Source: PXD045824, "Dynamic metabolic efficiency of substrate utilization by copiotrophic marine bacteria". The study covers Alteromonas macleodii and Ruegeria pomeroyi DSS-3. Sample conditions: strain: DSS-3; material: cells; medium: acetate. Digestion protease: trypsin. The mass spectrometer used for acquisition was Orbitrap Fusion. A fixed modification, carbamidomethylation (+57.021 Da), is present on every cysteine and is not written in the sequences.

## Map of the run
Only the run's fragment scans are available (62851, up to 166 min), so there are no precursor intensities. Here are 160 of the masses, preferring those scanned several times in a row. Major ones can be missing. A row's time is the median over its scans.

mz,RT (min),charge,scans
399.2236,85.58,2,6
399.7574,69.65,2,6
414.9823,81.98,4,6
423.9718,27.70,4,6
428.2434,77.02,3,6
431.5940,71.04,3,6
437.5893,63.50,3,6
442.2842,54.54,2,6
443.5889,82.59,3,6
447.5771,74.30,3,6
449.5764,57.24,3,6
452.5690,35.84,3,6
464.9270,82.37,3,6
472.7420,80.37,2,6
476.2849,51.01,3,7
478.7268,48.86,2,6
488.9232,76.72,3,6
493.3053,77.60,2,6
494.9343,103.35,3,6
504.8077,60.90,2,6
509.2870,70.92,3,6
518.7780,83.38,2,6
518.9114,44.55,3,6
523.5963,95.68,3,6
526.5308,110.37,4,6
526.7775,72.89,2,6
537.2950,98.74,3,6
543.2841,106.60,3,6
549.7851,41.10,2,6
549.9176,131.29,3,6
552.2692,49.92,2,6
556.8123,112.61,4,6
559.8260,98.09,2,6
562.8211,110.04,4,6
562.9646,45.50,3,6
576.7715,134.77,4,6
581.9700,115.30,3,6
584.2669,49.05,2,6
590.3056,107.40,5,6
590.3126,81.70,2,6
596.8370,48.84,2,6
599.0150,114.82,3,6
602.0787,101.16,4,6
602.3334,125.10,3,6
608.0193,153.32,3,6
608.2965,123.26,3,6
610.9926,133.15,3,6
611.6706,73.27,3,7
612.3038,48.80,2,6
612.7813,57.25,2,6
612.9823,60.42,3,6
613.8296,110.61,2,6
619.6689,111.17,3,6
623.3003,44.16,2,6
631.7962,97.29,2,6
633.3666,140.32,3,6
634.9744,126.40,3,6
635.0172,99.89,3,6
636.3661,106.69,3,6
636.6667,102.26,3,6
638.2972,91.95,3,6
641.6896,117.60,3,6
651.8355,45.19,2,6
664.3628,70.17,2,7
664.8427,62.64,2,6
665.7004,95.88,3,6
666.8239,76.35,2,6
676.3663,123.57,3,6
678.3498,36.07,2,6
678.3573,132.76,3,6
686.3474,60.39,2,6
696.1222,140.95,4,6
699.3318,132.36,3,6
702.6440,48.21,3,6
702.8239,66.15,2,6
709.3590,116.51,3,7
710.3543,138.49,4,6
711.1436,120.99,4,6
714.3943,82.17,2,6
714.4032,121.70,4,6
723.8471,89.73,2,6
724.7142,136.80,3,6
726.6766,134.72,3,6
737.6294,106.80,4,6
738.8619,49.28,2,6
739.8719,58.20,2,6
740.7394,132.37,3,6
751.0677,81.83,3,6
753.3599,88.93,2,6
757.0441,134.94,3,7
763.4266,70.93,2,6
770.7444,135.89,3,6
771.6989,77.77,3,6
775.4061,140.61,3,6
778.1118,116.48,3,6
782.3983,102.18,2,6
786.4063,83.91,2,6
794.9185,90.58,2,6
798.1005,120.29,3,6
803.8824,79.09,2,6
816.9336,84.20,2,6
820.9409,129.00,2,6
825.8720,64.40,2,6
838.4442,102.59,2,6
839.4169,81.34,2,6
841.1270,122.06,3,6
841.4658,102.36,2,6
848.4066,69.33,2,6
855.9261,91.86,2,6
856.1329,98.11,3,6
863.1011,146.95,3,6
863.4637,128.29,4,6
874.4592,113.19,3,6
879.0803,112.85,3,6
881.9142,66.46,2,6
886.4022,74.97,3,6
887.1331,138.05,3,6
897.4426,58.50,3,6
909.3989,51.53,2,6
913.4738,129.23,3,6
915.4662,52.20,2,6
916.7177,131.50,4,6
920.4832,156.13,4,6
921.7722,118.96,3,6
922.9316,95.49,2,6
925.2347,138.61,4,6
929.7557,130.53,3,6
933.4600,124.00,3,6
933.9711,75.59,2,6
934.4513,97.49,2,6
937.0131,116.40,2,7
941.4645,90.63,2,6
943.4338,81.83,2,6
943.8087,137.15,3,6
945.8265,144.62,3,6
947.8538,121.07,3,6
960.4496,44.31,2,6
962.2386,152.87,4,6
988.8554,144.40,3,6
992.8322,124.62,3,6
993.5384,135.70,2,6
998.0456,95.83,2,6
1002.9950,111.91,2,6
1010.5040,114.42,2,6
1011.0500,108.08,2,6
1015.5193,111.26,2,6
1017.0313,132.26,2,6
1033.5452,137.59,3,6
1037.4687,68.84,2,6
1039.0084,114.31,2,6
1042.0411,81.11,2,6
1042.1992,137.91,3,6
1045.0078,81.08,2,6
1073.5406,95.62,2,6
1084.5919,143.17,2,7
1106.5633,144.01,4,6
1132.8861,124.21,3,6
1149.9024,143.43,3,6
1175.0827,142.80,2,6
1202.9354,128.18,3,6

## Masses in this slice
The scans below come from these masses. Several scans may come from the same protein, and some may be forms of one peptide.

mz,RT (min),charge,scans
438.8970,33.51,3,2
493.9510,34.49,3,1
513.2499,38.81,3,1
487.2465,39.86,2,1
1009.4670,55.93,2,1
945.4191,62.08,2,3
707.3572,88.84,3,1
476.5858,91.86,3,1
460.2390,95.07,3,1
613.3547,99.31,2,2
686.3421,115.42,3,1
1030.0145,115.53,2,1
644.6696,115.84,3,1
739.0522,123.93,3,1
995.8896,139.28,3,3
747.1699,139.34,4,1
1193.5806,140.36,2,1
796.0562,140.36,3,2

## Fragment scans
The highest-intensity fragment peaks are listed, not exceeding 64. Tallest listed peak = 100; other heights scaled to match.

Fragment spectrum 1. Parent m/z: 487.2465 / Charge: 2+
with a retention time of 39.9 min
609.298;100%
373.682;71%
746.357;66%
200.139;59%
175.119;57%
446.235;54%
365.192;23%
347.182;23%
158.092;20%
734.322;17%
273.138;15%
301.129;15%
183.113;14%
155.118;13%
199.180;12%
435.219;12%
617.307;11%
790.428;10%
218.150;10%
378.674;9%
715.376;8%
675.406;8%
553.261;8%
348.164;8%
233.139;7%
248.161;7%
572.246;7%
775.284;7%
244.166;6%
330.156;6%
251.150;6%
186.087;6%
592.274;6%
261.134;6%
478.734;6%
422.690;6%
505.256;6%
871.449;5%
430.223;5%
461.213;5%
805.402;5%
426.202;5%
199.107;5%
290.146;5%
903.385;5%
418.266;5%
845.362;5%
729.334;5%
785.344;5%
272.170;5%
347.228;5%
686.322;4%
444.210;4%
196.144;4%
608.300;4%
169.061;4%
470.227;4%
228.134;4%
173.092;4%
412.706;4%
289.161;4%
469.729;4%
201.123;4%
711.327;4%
Candidates:
1. NIHYGVDR, probability 99%
Source protein: Signal transduction (SPO1356a, V5UZD3)
Peak labels: 158.092 -> y1-NH3+, 175.119 -> y1+, 200.139 -> a2+, 228.134 -> b2+, 251.150 -> internal IH, 290.146 -> y2+, 301.129 -> internal HY, 347.182 -> b3-H2O+, 348.164 -> b3-NH3+, 365.192 -> b3+, 373.682 -> y6++, 430.223 -> y7++, 446.235 -> y4+, 478.734 -> p-NH3++, 592.274 -> y5-NH3+, 609.298 -> y5+, 729.334 -> y6-NH3+, 746.357 -> y6+

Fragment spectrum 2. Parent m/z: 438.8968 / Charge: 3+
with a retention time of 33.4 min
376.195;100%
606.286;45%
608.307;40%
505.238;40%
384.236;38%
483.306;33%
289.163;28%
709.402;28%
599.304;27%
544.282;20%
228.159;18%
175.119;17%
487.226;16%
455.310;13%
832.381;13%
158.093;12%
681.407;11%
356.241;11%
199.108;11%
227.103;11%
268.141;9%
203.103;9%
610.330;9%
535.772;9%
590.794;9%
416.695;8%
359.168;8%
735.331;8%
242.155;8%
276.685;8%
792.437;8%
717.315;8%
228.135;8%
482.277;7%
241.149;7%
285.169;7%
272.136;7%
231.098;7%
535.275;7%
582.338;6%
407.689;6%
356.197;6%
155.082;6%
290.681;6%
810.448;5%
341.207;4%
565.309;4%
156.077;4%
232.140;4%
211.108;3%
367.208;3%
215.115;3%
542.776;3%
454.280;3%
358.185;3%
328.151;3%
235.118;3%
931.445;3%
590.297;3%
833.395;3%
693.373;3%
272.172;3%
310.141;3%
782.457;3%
Candidates:
1. VQRVPETESGGR, probability 99%
Source protein: Peptide chain release factor 1 (prfA, Q5LQM7)
Peak labels: 158.093 -> y1-NH3+, 175.119 -> y1+, 199.108 -> internal PE-CO, 203.103 -> internal ET-CO, 211.108 -> b2-NH3+, 215.115 -> y2-NH3+, 227.103 -> internal PE, 228.135 -> b2+, 231.098 -> internal ET, 232.140 -> y2+, 242.155 -> b4++, 272.136 -> y3-NH3+, 285.169 -> internal QR, 289.163 -> y3+, 290.681 -> b5++, 310.141 -> internal PET-H2O, 328.151 -> internal PET, 356.241 -> a3+, 358.185 -> y4-H2O+, 359.168 -> y4-NH3+, 367.208 -> b3-NH3+, 376.195 -> y4+, 384.236 -> b3+, 407.689 -> y8-H2O++, 416.695 -> y8++, 455.310 -> a4+, 482.277 -> internal RVPE, 483.306 -> b4+, 487.226 -> y5-H2O+, 505.238 -> y5+, 535.275 -> y10-H2O++, 535.772 -> y10-NH3++, 544.282 -> y10++, 599.304 -> y11-H2O++, 606.286 -> y6+, 608.307 -> y11++, 681.407 -> a6+, 709.402 -> b6+, 717.315 -> y7-H2O+, 735.331 -> y7+, 782.457 -> a7+, 792.437 -> b7-H2O+, 810.448 -> b7+, 832.381 -> y8+, 931.445 -> y9+

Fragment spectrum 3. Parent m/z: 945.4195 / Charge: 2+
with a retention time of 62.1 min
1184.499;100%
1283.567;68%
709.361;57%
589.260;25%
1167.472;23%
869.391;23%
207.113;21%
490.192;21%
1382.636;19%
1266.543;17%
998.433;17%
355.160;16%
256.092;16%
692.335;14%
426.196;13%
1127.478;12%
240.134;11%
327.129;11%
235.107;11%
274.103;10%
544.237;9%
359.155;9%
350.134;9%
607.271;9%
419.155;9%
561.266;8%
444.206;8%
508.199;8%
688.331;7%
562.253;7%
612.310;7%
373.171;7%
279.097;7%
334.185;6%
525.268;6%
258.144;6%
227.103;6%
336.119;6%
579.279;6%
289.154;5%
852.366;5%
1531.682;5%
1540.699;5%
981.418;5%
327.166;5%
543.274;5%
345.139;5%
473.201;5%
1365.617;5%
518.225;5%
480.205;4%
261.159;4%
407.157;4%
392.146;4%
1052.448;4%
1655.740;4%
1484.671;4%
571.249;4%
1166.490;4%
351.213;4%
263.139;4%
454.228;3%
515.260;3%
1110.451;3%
Candidates:
1. AYDGTVVGEECPPRPEN, probability 99%
Source protein: Signal transduction (SPO1356a, V5UZD3)
Peak labels: 207.113 -> a2+, 227.103 -> internal PE, 235.107 -> b2+, 240.134 -> internal GTV-H2O, 256.092 -> internal DGT-H2O, 258.144 -> internal GTV, 274.103 -> internal DGT, 279.097 -> internal YD, 336.119 -> internal YDG, 350.134 -> b3+, 351.213 -> internal PPR, 359.155 -> y3+, 373.171 -> internal DGTV, 407.157 -> b4+, 480.205 -> a5+, 490.192 -> b5-H2O+, 508.199 -> b5+, 515.260 -> y4+, 579.279 -> a6+, 589.260 -> b6-H2O+, 607.271 -> b6+, 612.310 -> y5+, 688.331 -> b7-H2O+, 692.335 -> y6-NH3+, 709.361 -> y6+, 852.366 -> y7-NH3+, 869.391 -> y7+, 998.433 -> y8+, 1110.451 -> y9-NH3+, 1127.478 -> y9+, 1166.490 -> y10-H2O+, 1167.472 -> y10-NH3+, 1184.499 -> y10+, 1266.543 -> y11-NH3+, 1283.567 -> y11+, 1365.617 -> y12-NH3+, 1382.636 -> y12+, 1531.682 -> b14+, 1540.699 -> y14+, 1655.740 -> y15+

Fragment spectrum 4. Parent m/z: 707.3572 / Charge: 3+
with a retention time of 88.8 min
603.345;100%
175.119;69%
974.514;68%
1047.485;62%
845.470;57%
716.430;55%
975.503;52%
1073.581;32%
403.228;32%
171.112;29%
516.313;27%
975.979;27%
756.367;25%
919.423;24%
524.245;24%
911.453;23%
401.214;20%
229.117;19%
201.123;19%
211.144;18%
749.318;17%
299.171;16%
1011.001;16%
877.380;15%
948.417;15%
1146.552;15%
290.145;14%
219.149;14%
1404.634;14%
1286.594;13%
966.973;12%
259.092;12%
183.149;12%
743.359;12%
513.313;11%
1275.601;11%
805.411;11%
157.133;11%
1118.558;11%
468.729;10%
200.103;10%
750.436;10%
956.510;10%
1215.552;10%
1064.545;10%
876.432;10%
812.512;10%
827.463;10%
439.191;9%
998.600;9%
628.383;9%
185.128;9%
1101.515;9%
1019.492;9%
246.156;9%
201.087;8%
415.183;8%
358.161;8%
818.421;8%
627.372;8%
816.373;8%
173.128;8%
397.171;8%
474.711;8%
Candidates:
1. VAQADRDYQVEEISLIDR, probability 99%
Source protein: Co-chaperone DjlA N-terminal domain-containing protein (SPO1310, Q5LTV2)
Peak labels: 171.112 -> b2+, 173.128 -> internal IS-CO, 175.119 -> y1+, 200.103 -> internal AQ, 201.123 -> internal IS, 229.117 -> internal VE, 259.092 -> internal EE, 290.145 -> y2+, 299.171 -> b3+, 358.161 -> internal VEE, 403.228 -> y3+, 516.313 -> y4+, 524.245 -> b9++, 603.345 -> y5+, 716.430 -> y6+, 756.367 -> b7+, 818.421 -> y13++, 827.463 -> y7-H2O+, 845.470 -> y7+, 911.453 -> y15++, 919.423 -> b8+, 956.510 -> y8-H2O+, 966.973 -> y16-NH3++, 974.514 -> y8+, 1011.001 -> y17++, 1019.492 -> a9+, 1047.485 -> b9+, 1073.581 -> y9+, 1118.558 -> a10+, 1146.552 -> b10+, 1275.601 -> b11+, 1404.634 -> b12+

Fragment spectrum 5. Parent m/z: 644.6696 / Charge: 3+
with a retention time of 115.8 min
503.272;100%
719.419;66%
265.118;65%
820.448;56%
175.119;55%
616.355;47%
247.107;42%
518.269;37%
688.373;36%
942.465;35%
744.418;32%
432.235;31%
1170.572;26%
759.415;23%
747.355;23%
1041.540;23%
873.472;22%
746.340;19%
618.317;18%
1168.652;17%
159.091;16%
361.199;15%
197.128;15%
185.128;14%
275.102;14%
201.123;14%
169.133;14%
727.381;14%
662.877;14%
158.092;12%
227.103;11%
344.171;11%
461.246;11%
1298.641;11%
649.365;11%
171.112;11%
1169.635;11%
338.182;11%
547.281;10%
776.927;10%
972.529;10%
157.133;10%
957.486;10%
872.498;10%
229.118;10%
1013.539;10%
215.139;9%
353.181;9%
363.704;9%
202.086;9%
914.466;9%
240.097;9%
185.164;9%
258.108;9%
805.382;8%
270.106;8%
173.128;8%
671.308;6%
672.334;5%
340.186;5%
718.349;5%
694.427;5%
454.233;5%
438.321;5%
Candidates:
1. EYSDLRPVVEQIAAWR, probability 99%
Source protein: Peptide chain release factor 1 (prfA, Q5LQM7)
Peak labels: 157.133 -> internal IA-CO, 158.092 -> y1-NH3+, 159.091 -> imm. W, 169.133 -> internal PV-CO, 175.119 -> y1+, 185.128 -> internal IA, 197.128 -> internal PV, 201.123 -> internal DL-CO, 229.118 -> internal DL, 240.097 -> internal EQ-H2O, 258.108 -> internal EQ, 265.118 -> a2+, 275.102 -> b2-H2O+, 344.171 -> y2-NH3+, 361.199 -> y2+, 432.235 -> y3+, 503.272 -> y4+, 616.355 -> y5+, 662.877 -> y11++, 719.419 -> y12++, 727.381 -> y6-NH3+, 744.418 -> y6+, 746.340 -> b6-H2O+, 776.927 -> y13++, 820.448 -> y14++, 942.465 -> b8-H2O+, 972.529 -> y8+, 1041.540 -> b9-H2O+, 1168.652 -> y10+, 1170.572 -> b10-H2O+, 1298.641 -> b11-H2O+

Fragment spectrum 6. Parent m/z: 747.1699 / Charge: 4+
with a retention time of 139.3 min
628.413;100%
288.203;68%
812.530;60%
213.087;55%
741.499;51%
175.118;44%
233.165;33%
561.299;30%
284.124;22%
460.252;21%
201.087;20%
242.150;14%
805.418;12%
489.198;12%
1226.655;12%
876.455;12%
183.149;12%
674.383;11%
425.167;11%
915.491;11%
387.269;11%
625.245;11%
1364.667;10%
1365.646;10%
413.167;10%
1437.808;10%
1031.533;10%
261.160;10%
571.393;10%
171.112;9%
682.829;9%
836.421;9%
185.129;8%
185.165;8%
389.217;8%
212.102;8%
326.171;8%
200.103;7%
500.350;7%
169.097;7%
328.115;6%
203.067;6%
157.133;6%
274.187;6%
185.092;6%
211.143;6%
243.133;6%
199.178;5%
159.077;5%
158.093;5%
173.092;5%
Candidates:
1. FLQAFRPPTPAPLPDPDAELALGALLVR, probability 90%
Source protein: Co-chaperone DjlA N-terminal domain-containing protein (SPO1310, Q5LTV2)
Peak labels: 157.133 -> internal LA-CO, 158.093 -> y1-NH3+, 169.097 -> internal PA, 171.112 -> internal LG, 173.092 -> internal AE-CO, 175.118 -> y1+, 183.149 -> internal PL-CO, 185.092 -> internal PD-CO, 185.129 -> internal LA, 200.103 -> internal QA, 201.087 -> internal AE, 211.143 -> internal PL, 213.087 -> internal PD, 233.165 -> a2+, 242.150 -> internal LQ, 243.133 -> internal EL, 261.160 -> b2+, 274.187 -> y2+, 284.124 -> internal PDA, 326.171 -> internal LPD, 328.115 -> internal DPD, 387.269 -> y3+, 389.217 -> b3+, 413.167 -> internal PDAE, 425.167 -> internal PDPD, 460.252 -> b4+, 500.350 -> y4+, 561.299 -> internal PPTPAP, 571.393 -> y5+, 625.245 -> internal PDPDAE, 628.413 -> y6+, 741.499 -> y7+, 812.530 -> y8+, 1226.655 -> b11+

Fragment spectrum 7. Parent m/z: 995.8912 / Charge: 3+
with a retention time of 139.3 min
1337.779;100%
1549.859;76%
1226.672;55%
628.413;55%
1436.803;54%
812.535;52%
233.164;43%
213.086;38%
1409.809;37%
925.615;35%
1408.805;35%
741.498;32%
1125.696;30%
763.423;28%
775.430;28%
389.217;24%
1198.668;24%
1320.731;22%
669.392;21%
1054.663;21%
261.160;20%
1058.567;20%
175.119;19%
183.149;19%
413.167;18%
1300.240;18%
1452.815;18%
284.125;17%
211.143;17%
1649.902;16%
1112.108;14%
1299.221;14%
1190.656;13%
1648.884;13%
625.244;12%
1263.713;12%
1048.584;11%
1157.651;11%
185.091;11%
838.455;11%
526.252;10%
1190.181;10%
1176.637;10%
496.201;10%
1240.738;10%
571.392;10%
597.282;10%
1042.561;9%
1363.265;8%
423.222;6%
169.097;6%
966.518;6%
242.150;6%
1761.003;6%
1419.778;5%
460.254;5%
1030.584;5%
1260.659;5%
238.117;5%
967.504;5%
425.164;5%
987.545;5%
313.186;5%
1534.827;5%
Same neutral mass as scan 6, in a different charge state and at about the same time. Recurring here: scan 6's b3+, b4+, b11+, y1+, y5+, y6+, y7+ and y8+.
Candidates:
1. FLQAFRPPTPAPLPDPDAELALGALLVR, probability 99%
Source protein: Co-chaperone DjlA N-terminal domain-containing protein (SPO1310, Q5LTV2)
Peak labels: 169.097 -> internal PA, 175.119 -> y1+, 183.149 -> internal PL-CO, 185.091 -> internal PD-CO, 211.143 -> internal PL, 213.086 -> internal PD, 233.164 -> a2+, 242.150 -> internal LQ, 261.160 -> b2+, 284.125 -> internal PDA, 313.186 -> internal LQA, 389.217 -> b3+, 413.167 -> internal PDAE, 423.222 -> internal PLPD, 425.164 -> internal PDPD, 460.254 -> b4+, 496.201 -> internal PDPDA, 526.252 -> internal PDAEL, 571.392 -> y5+, 625.244 -> internal PDPDAE, 628.413 -> y6+, 669.392 -> y13++, 741.498 -> y7+, 763.423 -> b6+, 775.430 -> y15++, 812.535 -> y8+, 925.615 -> y9+, 966.518 -> b18++, 1030.584 -> a9+, 1054.663 -> y10+, 1058.567 -> b9+, 1112.108 -> y22++, 1125.696 -> y11+, 1190.181 -> y23++, 1198.668 -> a11+, 1226.672 -> b11+, 1240.738 -> y12+, 1263.713 -> y24++, 1299.221 -> y25++, 1320.731 -> y13-NH3+, 1337.779 -> y13+, 1363.265 -> y26++, 1408.805 -> a13+, 1409.809 -> a13+ iso1, 1419.778 -> y27++, 1436.803 -> b13+, 1452.815 -> y14+, 1549.859 -> y15+, 1648.884 -> b15+

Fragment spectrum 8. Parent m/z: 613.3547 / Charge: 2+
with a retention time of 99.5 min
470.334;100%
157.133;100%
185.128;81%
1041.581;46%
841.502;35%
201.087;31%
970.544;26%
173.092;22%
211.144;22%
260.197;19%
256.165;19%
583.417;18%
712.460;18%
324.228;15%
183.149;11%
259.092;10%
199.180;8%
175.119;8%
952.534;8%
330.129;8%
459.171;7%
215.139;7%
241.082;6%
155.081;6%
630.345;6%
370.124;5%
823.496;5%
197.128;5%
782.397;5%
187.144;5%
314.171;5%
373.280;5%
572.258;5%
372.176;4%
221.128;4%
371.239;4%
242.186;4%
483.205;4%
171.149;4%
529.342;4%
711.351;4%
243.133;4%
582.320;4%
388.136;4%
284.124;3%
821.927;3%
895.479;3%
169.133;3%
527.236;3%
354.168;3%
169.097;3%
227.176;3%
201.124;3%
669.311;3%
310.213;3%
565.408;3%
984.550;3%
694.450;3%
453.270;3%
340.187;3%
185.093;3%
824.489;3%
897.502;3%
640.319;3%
Candidates:
1. ALAEEELPLLK, probability 99%
Source protein: Peptide chain release factor 1 (prfA, Q5LQM7)
Peak labels: 157.133 -> a2+, 173.092 -> internal AE-CO, 183.149 -> internal LP-CO, 185.128 -> b2+, 199.180 -> internal LL-CO, 201.087 -> internal AE, 211.144 -> internal LP, 215.139 -> internal EL-CO, 227.176 -> internal LL, 241.082 -> internal EE-H2O, 242.186 -> y2-H2O+, 243.133 -> internal EL, 256.165 -> b3+, 259.092 -> internal EE, 260.197 -> y2+, 314.171 -> internal LAE, 324.228 -> internal LPL, 330.129 -> internal AEE, 340.187 -> internal ELP, 354.168 -> internal EEL-H2O, 370.124 -> internal EEE-H2O, 372.176 -> internal EEL, 373.280 -> y3+, 388.136 -> internal EEE, 453.270 -> internal ELPL, 459.171 -> internal AEEE, 470.334 -> y4+, 583.417 -> y5+, 694.450 -> y6-H2O+, 712.460 -> y6+, 823.496 -> y7-H2O+, 841.502 -> y7+, 952.534 -> y8-H2O+, 970.544 -> y8+, 1041.581 -> y9+

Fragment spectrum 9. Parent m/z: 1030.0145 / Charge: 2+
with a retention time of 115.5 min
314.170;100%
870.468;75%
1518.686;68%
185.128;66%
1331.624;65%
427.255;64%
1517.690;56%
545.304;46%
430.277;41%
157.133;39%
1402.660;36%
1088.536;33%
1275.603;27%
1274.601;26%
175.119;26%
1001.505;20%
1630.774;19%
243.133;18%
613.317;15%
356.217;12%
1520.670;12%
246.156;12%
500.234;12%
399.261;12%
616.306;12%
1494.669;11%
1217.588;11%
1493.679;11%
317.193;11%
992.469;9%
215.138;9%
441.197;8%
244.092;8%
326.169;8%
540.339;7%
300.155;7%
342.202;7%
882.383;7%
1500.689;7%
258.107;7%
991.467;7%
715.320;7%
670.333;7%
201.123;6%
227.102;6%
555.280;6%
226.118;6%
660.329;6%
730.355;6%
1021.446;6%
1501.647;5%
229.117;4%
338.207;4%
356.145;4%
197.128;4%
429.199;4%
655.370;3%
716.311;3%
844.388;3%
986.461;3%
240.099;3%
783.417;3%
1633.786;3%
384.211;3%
Candidates:
1. AIELIDAGGESMPLDDLAAR picked at isotope +2, probability 99%
Source protein: methylated-DNA--[protein]-cysteine S-methyltransferase (SPO3578, Q5LMI5)
Peak labels: 157.133 -> a2+, 175.119 -> y1+, 185.128 -> b2+, 201.123 -> internal ID-CO, 215.138 -> internal IE-CO, 229.117 -> internal ID, 243.133 -> internal IE, 244.092 -> internal DAG, 246.156 -> y2+, 300.155 -> internal IDA, 314.170 -> b3+, 317.193 -> y3+, 326.169 -> internal PLD, 338.207 -> internal IEL-H2O, 342.202 -> internal LID, 356.217 -> internal IEL, 399.261 -> a4+, 427.255 -> b4+, 430.277 -> y4+, 441.197 -> internal PLDD, 540.339 -> b5+, 545.304 -> y5+, 655.370 -> b6+, 660.329 -> y6+, 783.417 -> b8+, 870.468 -> y8+, 1001.505 -> y9+, 1088.536 -> y10+, 1217.588 -> y11+, 1274.601 -> y12+, 1275.603 -> y12+ iso1, 1331.624 -> y13+, 1402.660 -> y14+, 1517.690 -> y15+, 1518.686 -> y15+ iso1, 1630.774 -> y16+

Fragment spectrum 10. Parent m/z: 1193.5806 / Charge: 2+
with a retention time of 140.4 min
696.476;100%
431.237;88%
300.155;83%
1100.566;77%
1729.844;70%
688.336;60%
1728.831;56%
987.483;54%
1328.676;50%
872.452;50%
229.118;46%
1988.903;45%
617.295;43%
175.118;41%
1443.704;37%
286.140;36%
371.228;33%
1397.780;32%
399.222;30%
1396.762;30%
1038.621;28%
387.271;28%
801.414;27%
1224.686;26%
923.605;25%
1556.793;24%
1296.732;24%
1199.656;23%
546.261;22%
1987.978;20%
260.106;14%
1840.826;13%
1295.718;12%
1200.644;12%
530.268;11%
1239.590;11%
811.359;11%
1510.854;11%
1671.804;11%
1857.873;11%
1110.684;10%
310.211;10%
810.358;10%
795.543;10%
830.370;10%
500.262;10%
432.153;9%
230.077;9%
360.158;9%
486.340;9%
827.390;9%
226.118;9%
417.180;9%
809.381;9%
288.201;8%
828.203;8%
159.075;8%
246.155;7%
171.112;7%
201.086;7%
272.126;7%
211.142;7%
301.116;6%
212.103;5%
Candidates:
1. LDAVMQGDLDEVIDALAADGQAR, probability 99%
Source protein: Peptide chain release factor 1 (prfA, Q5LQM7)
Peak labels: 171.112 -> internal AV, 175.118 -> y1+, 229.118 -> b2+, 246.155 -> y2+, 260.106 -> internal MQ, 286.140 -> internal DAV, 300.155 -> b3+, 301.116 -> internal QGD, 371.228 -> a4+, 399.222 -> b4+, 417.180 -> internal DAVM, 431.237 -> y4+, 432.153 -> internal MQGD, 530.268 -> b5+, 546.261 -> y5+, 617.295 -> y6+, 688.336 -> y7+, 801.414 -> y8+, 830.370 -> b8+, 872.452 -> y9+, 987.483 -> y10+, 1100.566 -> y11+, 1328.676 -> y13+, 1443.704 -> y14+, 1556.793 -> y15+, 1671.804 -> y16+, 1728.831 -> y17+, 1729.844 -> y17+ iso1

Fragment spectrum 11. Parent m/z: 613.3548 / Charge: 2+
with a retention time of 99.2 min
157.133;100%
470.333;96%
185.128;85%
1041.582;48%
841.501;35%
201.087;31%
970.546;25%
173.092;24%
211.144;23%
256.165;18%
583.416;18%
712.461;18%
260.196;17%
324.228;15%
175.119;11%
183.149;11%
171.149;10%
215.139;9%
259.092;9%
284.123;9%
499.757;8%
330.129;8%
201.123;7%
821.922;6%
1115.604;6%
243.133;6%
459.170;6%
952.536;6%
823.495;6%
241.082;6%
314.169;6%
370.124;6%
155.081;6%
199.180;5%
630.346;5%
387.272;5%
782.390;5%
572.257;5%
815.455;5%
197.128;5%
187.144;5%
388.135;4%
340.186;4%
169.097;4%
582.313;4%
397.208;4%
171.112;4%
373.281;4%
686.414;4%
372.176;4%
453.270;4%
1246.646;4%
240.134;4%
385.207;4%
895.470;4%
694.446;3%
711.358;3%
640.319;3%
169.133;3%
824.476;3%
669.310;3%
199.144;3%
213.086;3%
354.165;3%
Same precursor as scan 8 and at about the same time. Shared peaks include scan 8's y2+, y3+, y4+, y5+, y6+, y7+, y8+ and y9+.
Candidates:
1. ALAEEELPLLK, probability 99%
Source protein: Peptide chain release factor 1 (prfA, Q5LQM7)
Peak labels: 157.133 -> a2+, 173.092 -> internal AE-CO, 183.149 -> internal LP-CO, 185.128 -> b2+, 201.087 -> internal AE, 211.144 -> internal LP, 215.139 -> internal EL-CO, 241.082 -> internal EE-H2O, 243.133 -> internal EL, 256.165 -> b3+, 259.092 -> internal EE, 260.196 -> y2+, 314.169 -> internal LAE, 324.228 -> internal LPL, 330.129 -> internal AEE, 340.186 -> internal ELP, 354.165 -> internal EEL-H2O, 370.124 -> internal EEE-H2O, 372.176 -> internal EEL, 373.281 -> y3+, 385.207 -> b4+, 388.135 -> internal EEE, 453.270 -> internal ELPL, 459.170 -> internal AEEE, 470.333 -> y4+, 583.416 -> y5+, 694.446 -> y6-H2O+, 712.461 -> y6+, 823.495 -> y7-H2O+, 824.476 -> y7-NH3+, 841.501 -> y7+, 952.536 -> y8-H2O+, 970.546 -> y8+, 1041.582 -> y9+
Probable co-eluting peptide: VVAEKPSVPADLMGDKEALDLVR/4 at m/z 613.83, with 175.119 -> y1+, 199.144 -> b2+, 387.272 -> y3+, 686.414 -> y6+, 1115.604 -> y10+, 1246.646 -> y11+

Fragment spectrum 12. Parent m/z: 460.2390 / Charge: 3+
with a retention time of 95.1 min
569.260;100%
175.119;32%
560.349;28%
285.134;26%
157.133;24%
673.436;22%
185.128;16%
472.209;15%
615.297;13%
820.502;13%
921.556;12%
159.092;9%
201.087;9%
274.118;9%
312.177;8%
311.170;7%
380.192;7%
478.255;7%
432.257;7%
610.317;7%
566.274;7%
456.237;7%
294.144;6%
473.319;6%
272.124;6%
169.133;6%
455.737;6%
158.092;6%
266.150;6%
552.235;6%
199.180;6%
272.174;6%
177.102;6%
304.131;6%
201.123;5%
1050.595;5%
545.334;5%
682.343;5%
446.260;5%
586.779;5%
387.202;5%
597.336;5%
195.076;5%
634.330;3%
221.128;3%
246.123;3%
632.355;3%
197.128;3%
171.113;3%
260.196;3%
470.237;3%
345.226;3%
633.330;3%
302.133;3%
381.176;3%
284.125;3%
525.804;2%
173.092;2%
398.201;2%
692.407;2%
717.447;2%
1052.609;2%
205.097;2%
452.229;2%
Candidates:
1. NPVSWLIPCHR, probability 99%
Source protein: methylated-DNA--[protein]-cysteine S-methyltransferase (SPO3578, Q5LMI5)
Peak labels: 158.092 -> y1-NH3+, 159.092 -> imm. W, 169.133 -> internal PV-CO, 175.119 -> y1+, 195.076 -> b2-NH3+, 197.128 -> internal PV, 246.123 -> internal SW-CO, 274.118 -> internal SW, 285.134 -> y4++, 294.144 -> b3-NH3+, 311.170 -> b3+, 312.177 -> y2+, 380.192 -> b4-H2O+, 381.176 -> b4-NH3+, 387.202 -> internal SWL, 398.201 -> b4+, 470.237 -> internal PVSW, 472.209 -> y3+, 552.235 -> y4-NH3+, 566.274 -> b5-H2O+, 569.260 -> y4+, 682.343 -> y5+
Probable co-eluting peptide: LAAAETFLSGLRK/3 at m/z 459.60, with 185.128 -> b2+, 473.319 -> y4+, 560.349 -> y5+, 673.436 -> y6+, 820.502 -> y7+, 1050.595 -> y9+

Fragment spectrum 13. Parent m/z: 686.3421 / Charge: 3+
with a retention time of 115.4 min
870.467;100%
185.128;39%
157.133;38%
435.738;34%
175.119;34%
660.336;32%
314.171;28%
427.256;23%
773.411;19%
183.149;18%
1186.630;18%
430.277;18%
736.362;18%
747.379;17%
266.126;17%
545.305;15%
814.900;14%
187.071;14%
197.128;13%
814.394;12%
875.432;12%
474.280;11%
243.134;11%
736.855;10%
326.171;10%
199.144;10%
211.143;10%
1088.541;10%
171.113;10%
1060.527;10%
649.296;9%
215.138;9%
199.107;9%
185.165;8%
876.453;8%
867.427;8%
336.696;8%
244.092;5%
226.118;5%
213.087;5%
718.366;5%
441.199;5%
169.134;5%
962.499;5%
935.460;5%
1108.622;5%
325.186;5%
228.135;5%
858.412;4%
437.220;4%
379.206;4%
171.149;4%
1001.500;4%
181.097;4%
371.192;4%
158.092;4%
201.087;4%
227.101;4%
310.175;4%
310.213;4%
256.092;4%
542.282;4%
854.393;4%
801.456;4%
Candidates:
1. AIELIDAGGESMPLDDLAAR, probability 99%
Source protein: methylated-DNA--[protein]-cysteine S-methyltransferase (SPO3578, Q5LMI5)
Peak labels: 157.133 -> a2+, 158.092 -> y1-NH3+, 175.119 -> y1+, 183.149 -> internal PL-CO, 185.128 -> b2+, 187.071 -> internal DA, 211.143 -> internal PL, 215.138 -> internal IE-CO, 243.134 -> internal IE, 244.092 -> internal DAG, 314.171 -> b3+, 326.171 -> internal PLD, 371.192 -> internal DLAA, 427.256 -> b4+, 430.277 -> y4+, 435.738 -> y8++, 441.199 -> internal PLDD, 545.305 -> y5+, 660.336 -> y6+, 773.411 -> y7+, 870.467 -> y8+, 1001.500 -> y9+, 1088.541 -> y10+
Probable co-eluting peptide: AGHIPM[+15.9949]LMPTLQSADLWR/3 at m/z 685.01, with 266.126 -> b3+, 379.206 -> b4+, 474.280 -> y3+, 747.379 -> y6+, 867.427 -> b8+, 875.432 -> y7+

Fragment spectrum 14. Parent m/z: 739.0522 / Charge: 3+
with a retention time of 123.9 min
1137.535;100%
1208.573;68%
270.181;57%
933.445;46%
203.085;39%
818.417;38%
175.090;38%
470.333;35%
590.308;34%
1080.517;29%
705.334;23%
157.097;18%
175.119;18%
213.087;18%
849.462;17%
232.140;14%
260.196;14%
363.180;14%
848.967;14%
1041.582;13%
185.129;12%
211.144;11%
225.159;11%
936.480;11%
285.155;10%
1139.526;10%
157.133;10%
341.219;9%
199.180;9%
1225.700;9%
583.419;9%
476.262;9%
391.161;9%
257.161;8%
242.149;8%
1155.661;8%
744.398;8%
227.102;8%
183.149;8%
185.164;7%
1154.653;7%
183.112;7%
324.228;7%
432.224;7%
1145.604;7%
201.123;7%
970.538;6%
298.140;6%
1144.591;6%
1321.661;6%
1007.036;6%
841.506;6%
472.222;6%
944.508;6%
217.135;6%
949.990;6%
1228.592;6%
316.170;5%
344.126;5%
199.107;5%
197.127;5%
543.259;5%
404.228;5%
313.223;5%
Candidates:
1. AMLSDPDMKALAEEELPLLK picked at isotope +1, probability 99%
Source protein: Peptide chain release factor 1 (prfA, Q5LQM7)
Peak labels: 175.090 -> a2+, 203.085 -> b2+, 260.196 -> y2+, 313.223 -> internal KAL, 316.170 -> b3+, 324.228 -> internal LPL, 344.126 -> internal PDM, 470.333 -> y4+, 472.222 -> internal PDMK, 543.259 -> internal PDMKA, 583.419 -> y5+, 841.506 -> y7+, 848.967 -> y15++, 849.462 -> y15++ iso1, 949.990 -> y17++, 970.538 -> y8+, 1041.582 -> y9+, 1154.653 -> y10+, 1155.661 -> y10+ iso1, 1225.700 -> y11+

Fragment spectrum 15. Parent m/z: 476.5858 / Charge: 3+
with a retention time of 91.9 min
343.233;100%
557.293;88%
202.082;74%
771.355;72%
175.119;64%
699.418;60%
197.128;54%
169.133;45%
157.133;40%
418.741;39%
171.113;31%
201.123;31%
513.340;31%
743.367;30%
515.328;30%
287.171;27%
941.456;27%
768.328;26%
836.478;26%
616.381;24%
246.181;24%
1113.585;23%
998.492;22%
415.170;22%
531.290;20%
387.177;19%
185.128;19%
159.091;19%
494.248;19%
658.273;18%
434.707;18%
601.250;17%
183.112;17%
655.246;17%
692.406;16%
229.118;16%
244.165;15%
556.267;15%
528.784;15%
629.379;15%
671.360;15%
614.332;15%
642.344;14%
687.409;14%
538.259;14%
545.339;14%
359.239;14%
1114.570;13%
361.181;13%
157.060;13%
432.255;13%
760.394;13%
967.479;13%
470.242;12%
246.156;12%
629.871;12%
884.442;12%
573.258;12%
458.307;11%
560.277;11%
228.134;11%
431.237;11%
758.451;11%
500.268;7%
Candidates:
1. SGGLGGYHWGLPVK, probability 99%
Source protein: methylated-DNA--[protein]-cysteine S-methyltransferase (SPO3578, Q5LMI5)
Peak labels: 159.091 -> imm. W, 202.082 -> b3+, 228.134 -> internal GGL, 246.181 -> y2+, 343.233 -> y3+, 415.170 -> internal GGYH, 418.741 -> y7++, 494.248 -> internal HWGL, 500.268 -> y8++, 513.340 -> y5+, 528.784 -> y9++, 557.293 -> y10++, 642.344 -> y12++, 699.418 -> y6+, 836.478 -> y7+, 1113.585 -> y10+

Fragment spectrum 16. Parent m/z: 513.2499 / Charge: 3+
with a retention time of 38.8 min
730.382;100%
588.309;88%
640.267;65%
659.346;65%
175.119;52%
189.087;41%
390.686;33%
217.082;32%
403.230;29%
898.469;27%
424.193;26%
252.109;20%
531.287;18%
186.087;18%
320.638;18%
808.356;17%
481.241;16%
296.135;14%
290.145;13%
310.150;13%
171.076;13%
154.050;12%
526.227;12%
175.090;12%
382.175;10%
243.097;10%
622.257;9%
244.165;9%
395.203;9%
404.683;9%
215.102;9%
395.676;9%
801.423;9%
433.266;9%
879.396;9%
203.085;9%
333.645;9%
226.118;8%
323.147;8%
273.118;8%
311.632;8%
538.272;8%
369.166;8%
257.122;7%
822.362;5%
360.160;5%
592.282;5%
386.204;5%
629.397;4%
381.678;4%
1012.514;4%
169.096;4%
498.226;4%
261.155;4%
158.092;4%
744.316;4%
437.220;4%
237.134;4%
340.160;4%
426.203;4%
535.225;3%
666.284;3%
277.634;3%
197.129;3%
Candidates:
1. SETAHNPAAAGQIDR, probability 99%
Source protein: Uncharacterized protein (SPOA0397, Q5LKI4)
Peak labels: 158.092 -> y1-NH3+, 169.096 -> internal PA, 175.119 -> y1+, 186.087 -> internal GQ, 189.087 -> a2+, 217.082 -> b2+, 252.109 -> internal HN, 257.122 -> internal AGQ, 273.118 -> y2-NH3+, 290.145 -> y2+, 310.150 -> internal TAH, 311.632 -> b6-H2O++, 320.638 -> b6++, 323.147 -> internal AHN, 360.160 -> b7-H2O++, 369.166 -> b7++, 386.204 -> y3-NH3+, 395.676 -> b8-H2O++, 403.230 -> y3+, 404.683 -> b8++, 424.193 -> internal TAHN, 526.227 -> b5+, 531.287 -> y4+, 588.309 -> y5+, 622.257 -> b6-H2O+, 640.267 -> b6+, 659.346 -> y6+, 730.382 -> y7+, 801.423 -> y8+, 808.356 -> b8+, 879.396 -> b9+, 898.469 -> y9+, 1012.514 -> y10+

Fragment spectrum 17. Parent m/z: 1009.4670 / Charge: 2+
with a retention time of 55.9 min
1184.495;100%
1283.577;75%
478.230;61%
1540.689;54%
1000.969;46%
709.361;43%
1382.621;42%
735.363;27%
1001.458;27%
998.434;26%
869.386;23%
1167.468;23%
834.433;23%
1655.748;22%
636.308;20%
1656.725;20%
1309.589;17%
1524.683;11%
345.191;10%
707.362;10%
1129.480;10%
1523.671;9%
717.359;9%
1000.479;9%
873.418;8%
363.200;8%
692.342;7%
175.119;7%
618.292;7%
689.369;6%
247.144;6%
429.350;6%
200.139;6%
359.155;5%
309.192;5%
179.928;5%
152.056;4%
Against scan 3, the neutral mass is about 128.10 Da heavier. Recurring here: scan 3's y6+, y7+, y8+, y10+, y11+, y12+, y14+ and y15+. Moved by the same mass: scan 3's b2+ to 363.200 (b3+ here), b3+ to 478.230 (b4+ here), b5+ to 636.308 (b6+ here), b6+ to 735.363 (b7+ here).
Candidates:
1. KAYDGTVVGEECPPRPEN, probability 99%
Source protein: Signal transduction (SPO1356a, V5UZD3)
Peak labels: 200.139 -> b2+, 345.191 -> b3-H2O+, 359.155 -> y3+, 363.200 -> b3+, 478.230 -> b4+, 618.292 -> b6-H2O+, 636.308 -> b6+, 692.342 -> y6-NH3+, 709.361 -> y6+, 717.359 -> b7-H2O+, 735.363 -> b7+, 834.433 -> b8+, 869.386 -> y7+, 998.434 -> y8+, 1000.479 -> p-H2O++, 1000.969 -> p-NH3++, 1167.468 -> y10-NH3+, 1184.495 -> y10+, 1283.577 -> y11+, 1309.589 -> b12+, 1382.621 -> y12+, 1523.671 -> y14-NH3+, 1524.683 -> y14-NH3+ iso1, 1540.689 -> y14+, 1655.748 -> y15+

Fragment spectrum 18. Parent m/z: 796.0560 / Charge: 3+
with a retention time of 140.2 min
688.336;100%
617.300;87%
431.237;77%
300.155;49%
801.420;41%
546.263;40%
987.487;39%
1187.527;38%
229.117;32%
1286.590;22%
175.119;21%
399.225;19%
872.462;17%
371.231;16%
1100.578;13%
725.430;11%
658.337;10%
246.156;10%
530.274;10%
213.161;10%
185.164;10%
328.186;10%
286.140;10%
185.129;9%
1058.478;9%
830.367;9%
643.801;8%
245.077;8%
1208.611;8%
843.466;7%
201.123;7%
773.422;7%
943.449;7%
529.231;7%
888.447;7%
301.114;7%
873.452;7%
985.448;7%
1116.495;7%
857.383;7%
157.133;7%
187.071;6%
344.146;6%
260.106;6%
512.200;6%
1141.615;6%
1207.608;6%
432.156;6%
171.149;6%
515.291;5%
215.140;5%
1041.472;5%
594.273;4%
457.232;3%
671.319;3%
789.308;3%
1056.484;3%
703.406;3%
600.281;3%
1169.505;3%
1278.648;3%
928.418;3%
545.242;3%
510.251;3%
Same neutral mass as scan 10, in a different charge state and at about the same time. Shared peaks include scan 10's y4+, y5+, y6+, y7+, y8+, y9+, y10+ and y11+.
Candidates:
1. LDAVMQGDLDEVIDALAADGQAR, probability 99%
Source protein: Peptide chain release factor 1 (prfA, Q5LQM7)
Peak labels: 157.133 -> internal AL-CO, 175.119 -> y1+, 185.129 -> internal AL, 185.164 -> internal VI-CO, 187.071 -> internal DA, 201.123 -> a2+, 213.161 -> internal VI, 229.117 -> b2+, 245.077 -> internal DE, 246.156 -> y2+, 260.106 -> internal MQ, 286.140 -> internal DAV, 300.155 -> b3+, 301.114 -> internal QGD, 328.186 -> internal VID, 344.146 -> internal DLD, 371.231 -> a4+, 399.225 -> b4+, 431.237 -> y4+, 432.156 -> internal MQGD, 457.232 -> internal LDEV, 529.231 -> y5-NH3+, 546.263 -> y5+, 600.281 -> y6-NH3+, 617.300 -> y6+, 671.319 -> y7-NH3+, 688.336 -> y7+, 801.420 -> y8+, 830.367 -> b8+, 872.462 -> y9+, 943.449 -> b9+, 987.487 -> y10+, 1041.472 -> b10-NH3+, 1058.478 -> b10+, 1100.578 -> y11+, 1169.505 -> b11-H2O+, 1187.527 -> b11+, 1286.590 -> b12+

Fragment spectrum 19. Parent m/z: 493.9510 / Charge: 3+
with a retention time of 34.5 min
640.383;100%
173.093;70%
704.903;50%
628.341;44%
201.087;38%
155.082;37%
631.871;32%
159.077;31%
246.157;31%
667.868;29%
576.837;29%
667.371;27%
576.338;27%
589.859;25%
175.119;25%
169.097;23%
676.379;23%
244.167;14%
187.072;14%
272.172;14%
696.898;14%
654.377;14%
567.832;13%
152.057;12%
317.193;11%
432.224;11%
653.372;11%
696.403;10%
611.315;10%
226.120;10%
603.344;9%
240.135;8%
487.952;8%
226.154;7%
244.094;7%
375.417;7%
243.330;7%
Candidates:
1. AETALRPARPAAQK, probability 90%
Source protein: Uncharacterized protein (SPOA0397, Q5LKI4)
Peak labels: 169.097 -> internal PA, 173.093 -> a2+, 201.087 -> b2+, 240.135 -> internal PAA, 487.952 -> p-H2O+++, 589.859 -> y11++, 603.344 -> b12++, 631.871 -> y12-NH3++, 640.383 -> y12++, 653.372 -> y6-NH3+, 667.371 -> b13++, 667.868 -> b13++ iso1, 704.903 -> y13++

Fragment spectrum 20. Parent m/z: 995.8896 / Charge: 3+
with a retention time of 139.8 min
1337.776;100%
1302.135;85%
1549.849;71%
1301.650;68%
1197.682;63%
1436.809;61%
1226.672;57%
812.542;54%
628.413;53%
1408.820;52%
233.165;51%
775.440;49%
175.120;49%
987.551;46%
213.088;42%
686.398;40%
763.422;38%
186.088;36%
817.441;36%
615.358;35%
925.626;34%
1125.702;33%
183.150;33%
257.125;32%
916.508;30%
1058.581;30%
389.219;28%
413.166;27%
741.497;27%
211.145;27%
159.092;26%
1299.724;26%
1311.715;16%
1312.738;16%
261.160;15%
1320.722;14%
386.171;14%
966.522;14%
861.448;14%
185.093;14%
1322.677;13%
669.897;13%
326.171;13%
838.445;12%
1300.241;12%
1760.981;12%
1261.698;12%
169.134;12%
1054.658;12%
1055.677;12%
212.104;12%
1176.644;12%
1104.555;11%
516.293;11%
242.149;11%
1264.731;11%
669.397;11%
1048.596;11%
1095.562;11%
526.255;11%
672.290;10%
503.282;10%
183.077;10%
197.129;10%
Same neutral mass as scan 6, at another charge and at about the same time. Shared peaks include scan 6's b2+, b3+, b11+, y1+, y6+, y7+ and y8+.
Candidates:
1. FLQAFRPPTPAPLPDPDAELALGALLVR, probability 99%
Source protein: Co-chaperone DjlA N-terminal domain-containing protein (SPO1310, Q5LTV2)
Peak labels: 175.120 -> y1+, 183.150 -> internal PL-CO, 185.093 -> internal PD-CO, 211.145 -> internal PL, 213.088 -> internal PD, 233.165 -> a2+, 242.149 -> internal LQ, 261.160 -> b2+, 326.171 -> internal LPD, 389.219 -> b3+, 413.166 -> internal PDAE, 526.255 -> internal PDAEL, 628.413 -> y6+, 669.397 -> y13++, 669.897 -> y13++ iso1, 741.497 -> y7+, 763.422 -> b6+, 775.440 -> y15++, 812.542 -> y8+, 925.626 -> y9+, 966.522 -> b18++, 1054.658 -> y10+, 1058.581 -> b9+, 1125.702 -> y11+, 1226.672 -> b11+, 1337.776 -> y13+, 1408.820 -> a13+, 1436.809 -> b13+, 1549.849 -> y15+

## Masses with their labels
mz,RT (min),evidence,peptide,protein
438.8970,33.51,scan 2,VQRVPETESGGR,prfA
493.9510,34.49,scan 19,AETALRPARPAAQK,Uncharacterized protein (Q5LKI4)
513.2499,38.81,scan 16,SETAHNPAAAGQIDR,Uncharacterized protein (Q5LKI4)
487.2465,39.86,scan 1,NIHYGVDR,Signal transduction (V5UZD3)
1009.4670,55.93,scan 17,KAYDGTVVGEECPPRPEN,Signal transduction (V5UZD3)
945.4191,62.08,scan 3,AYDGTVVGEECPPRPEN,Signal transduction (V5UZD3)
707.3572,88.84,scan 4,VAQADRDYQVEEISLIDR,Co-chaperone DjlA N-terminal domain-containing protein (Q5LTV2)
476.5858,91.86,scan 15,SGGLGGYHWGLPVK,methylated-DNA--[protein]-cysteine S-methyltransferase (Q5LMI5)
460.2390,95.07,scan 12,NPVSWLIPCHR,methylated-DNA--[protein]-cysteine S-methyltransferase (Q5LMI5)
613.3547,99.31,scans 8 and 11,ALAEEELPLLK,prfA
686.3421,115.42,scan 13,AIELIDAGGESMPLDDLAAR,methylated-DNA--[protein]-cysteine S-methyltransferase (Q5LMI5)
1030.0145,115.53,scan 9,AIELIDAGGESMPLDDLAAR picked at isotope +2,methylated-DNA--[protein]-cysteine S-methyltransferase (Q5LMI5)
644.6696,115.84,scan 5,EYSDLRPVVEQIAAWR,prfA
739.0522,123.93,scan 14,AMLSDPDMKALAEEELPLLK picked at isotope +1,prfA
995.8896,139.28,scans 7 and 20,FLQAFRPPTPAPLPDPDAELALGALLVR,Co-chaperone DjlA N-terminal domain-containing protein (Q5LTV2)
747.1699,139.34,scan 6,FLQAFRPPTPAPLPDPDAELALGALLVR,Co-chaperone DjlA N-terminal domain-containing protein (Q5LTV2)
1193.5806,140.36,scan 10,LDAVMQGDLDEVIDALAADGQAR,prfA
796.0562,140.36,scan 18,LDAVMQGDLDEVIDALAADGQAR,prfA

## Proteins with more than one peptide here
- Scans 1, 3 and 17: 3 peptides of Signal transduction (SPO1356a, V5UZD3). These scans cover residues 128-135 and 157-174 of its 174 residues.
- Scans 2, 5, 8, 10, 11, 14 and 18: 5 peptides of Peptide chain release factor 1 (prfA, Q5LQM7). These scans cover residues 36-51, 62-81, 179-190 and 322-344 of its 351 residues.
- Scans 4, 6, 7 and 20: 2 peptides of Co-chaperone DjlA N-terminal domain-containing protein (SPO1310, Q5LTV2). These scans cover residues 5-50 of its 147 residues.
- Scans 9, 12, 13 and 15: 3 peptides of methylated-DNA--[protein]-cysteine S-methyltransferase (SPO3578, Q5LMI5). These scans cover residues 18-37, 242-252 and 257-270 of its 283 residues.
- Scans 16 and 19: 2 peptides of Uncharacterized protein (SPOA0397, Q5LKI4). These scans cover residues 37-51 and 192-205 of its 207 residues.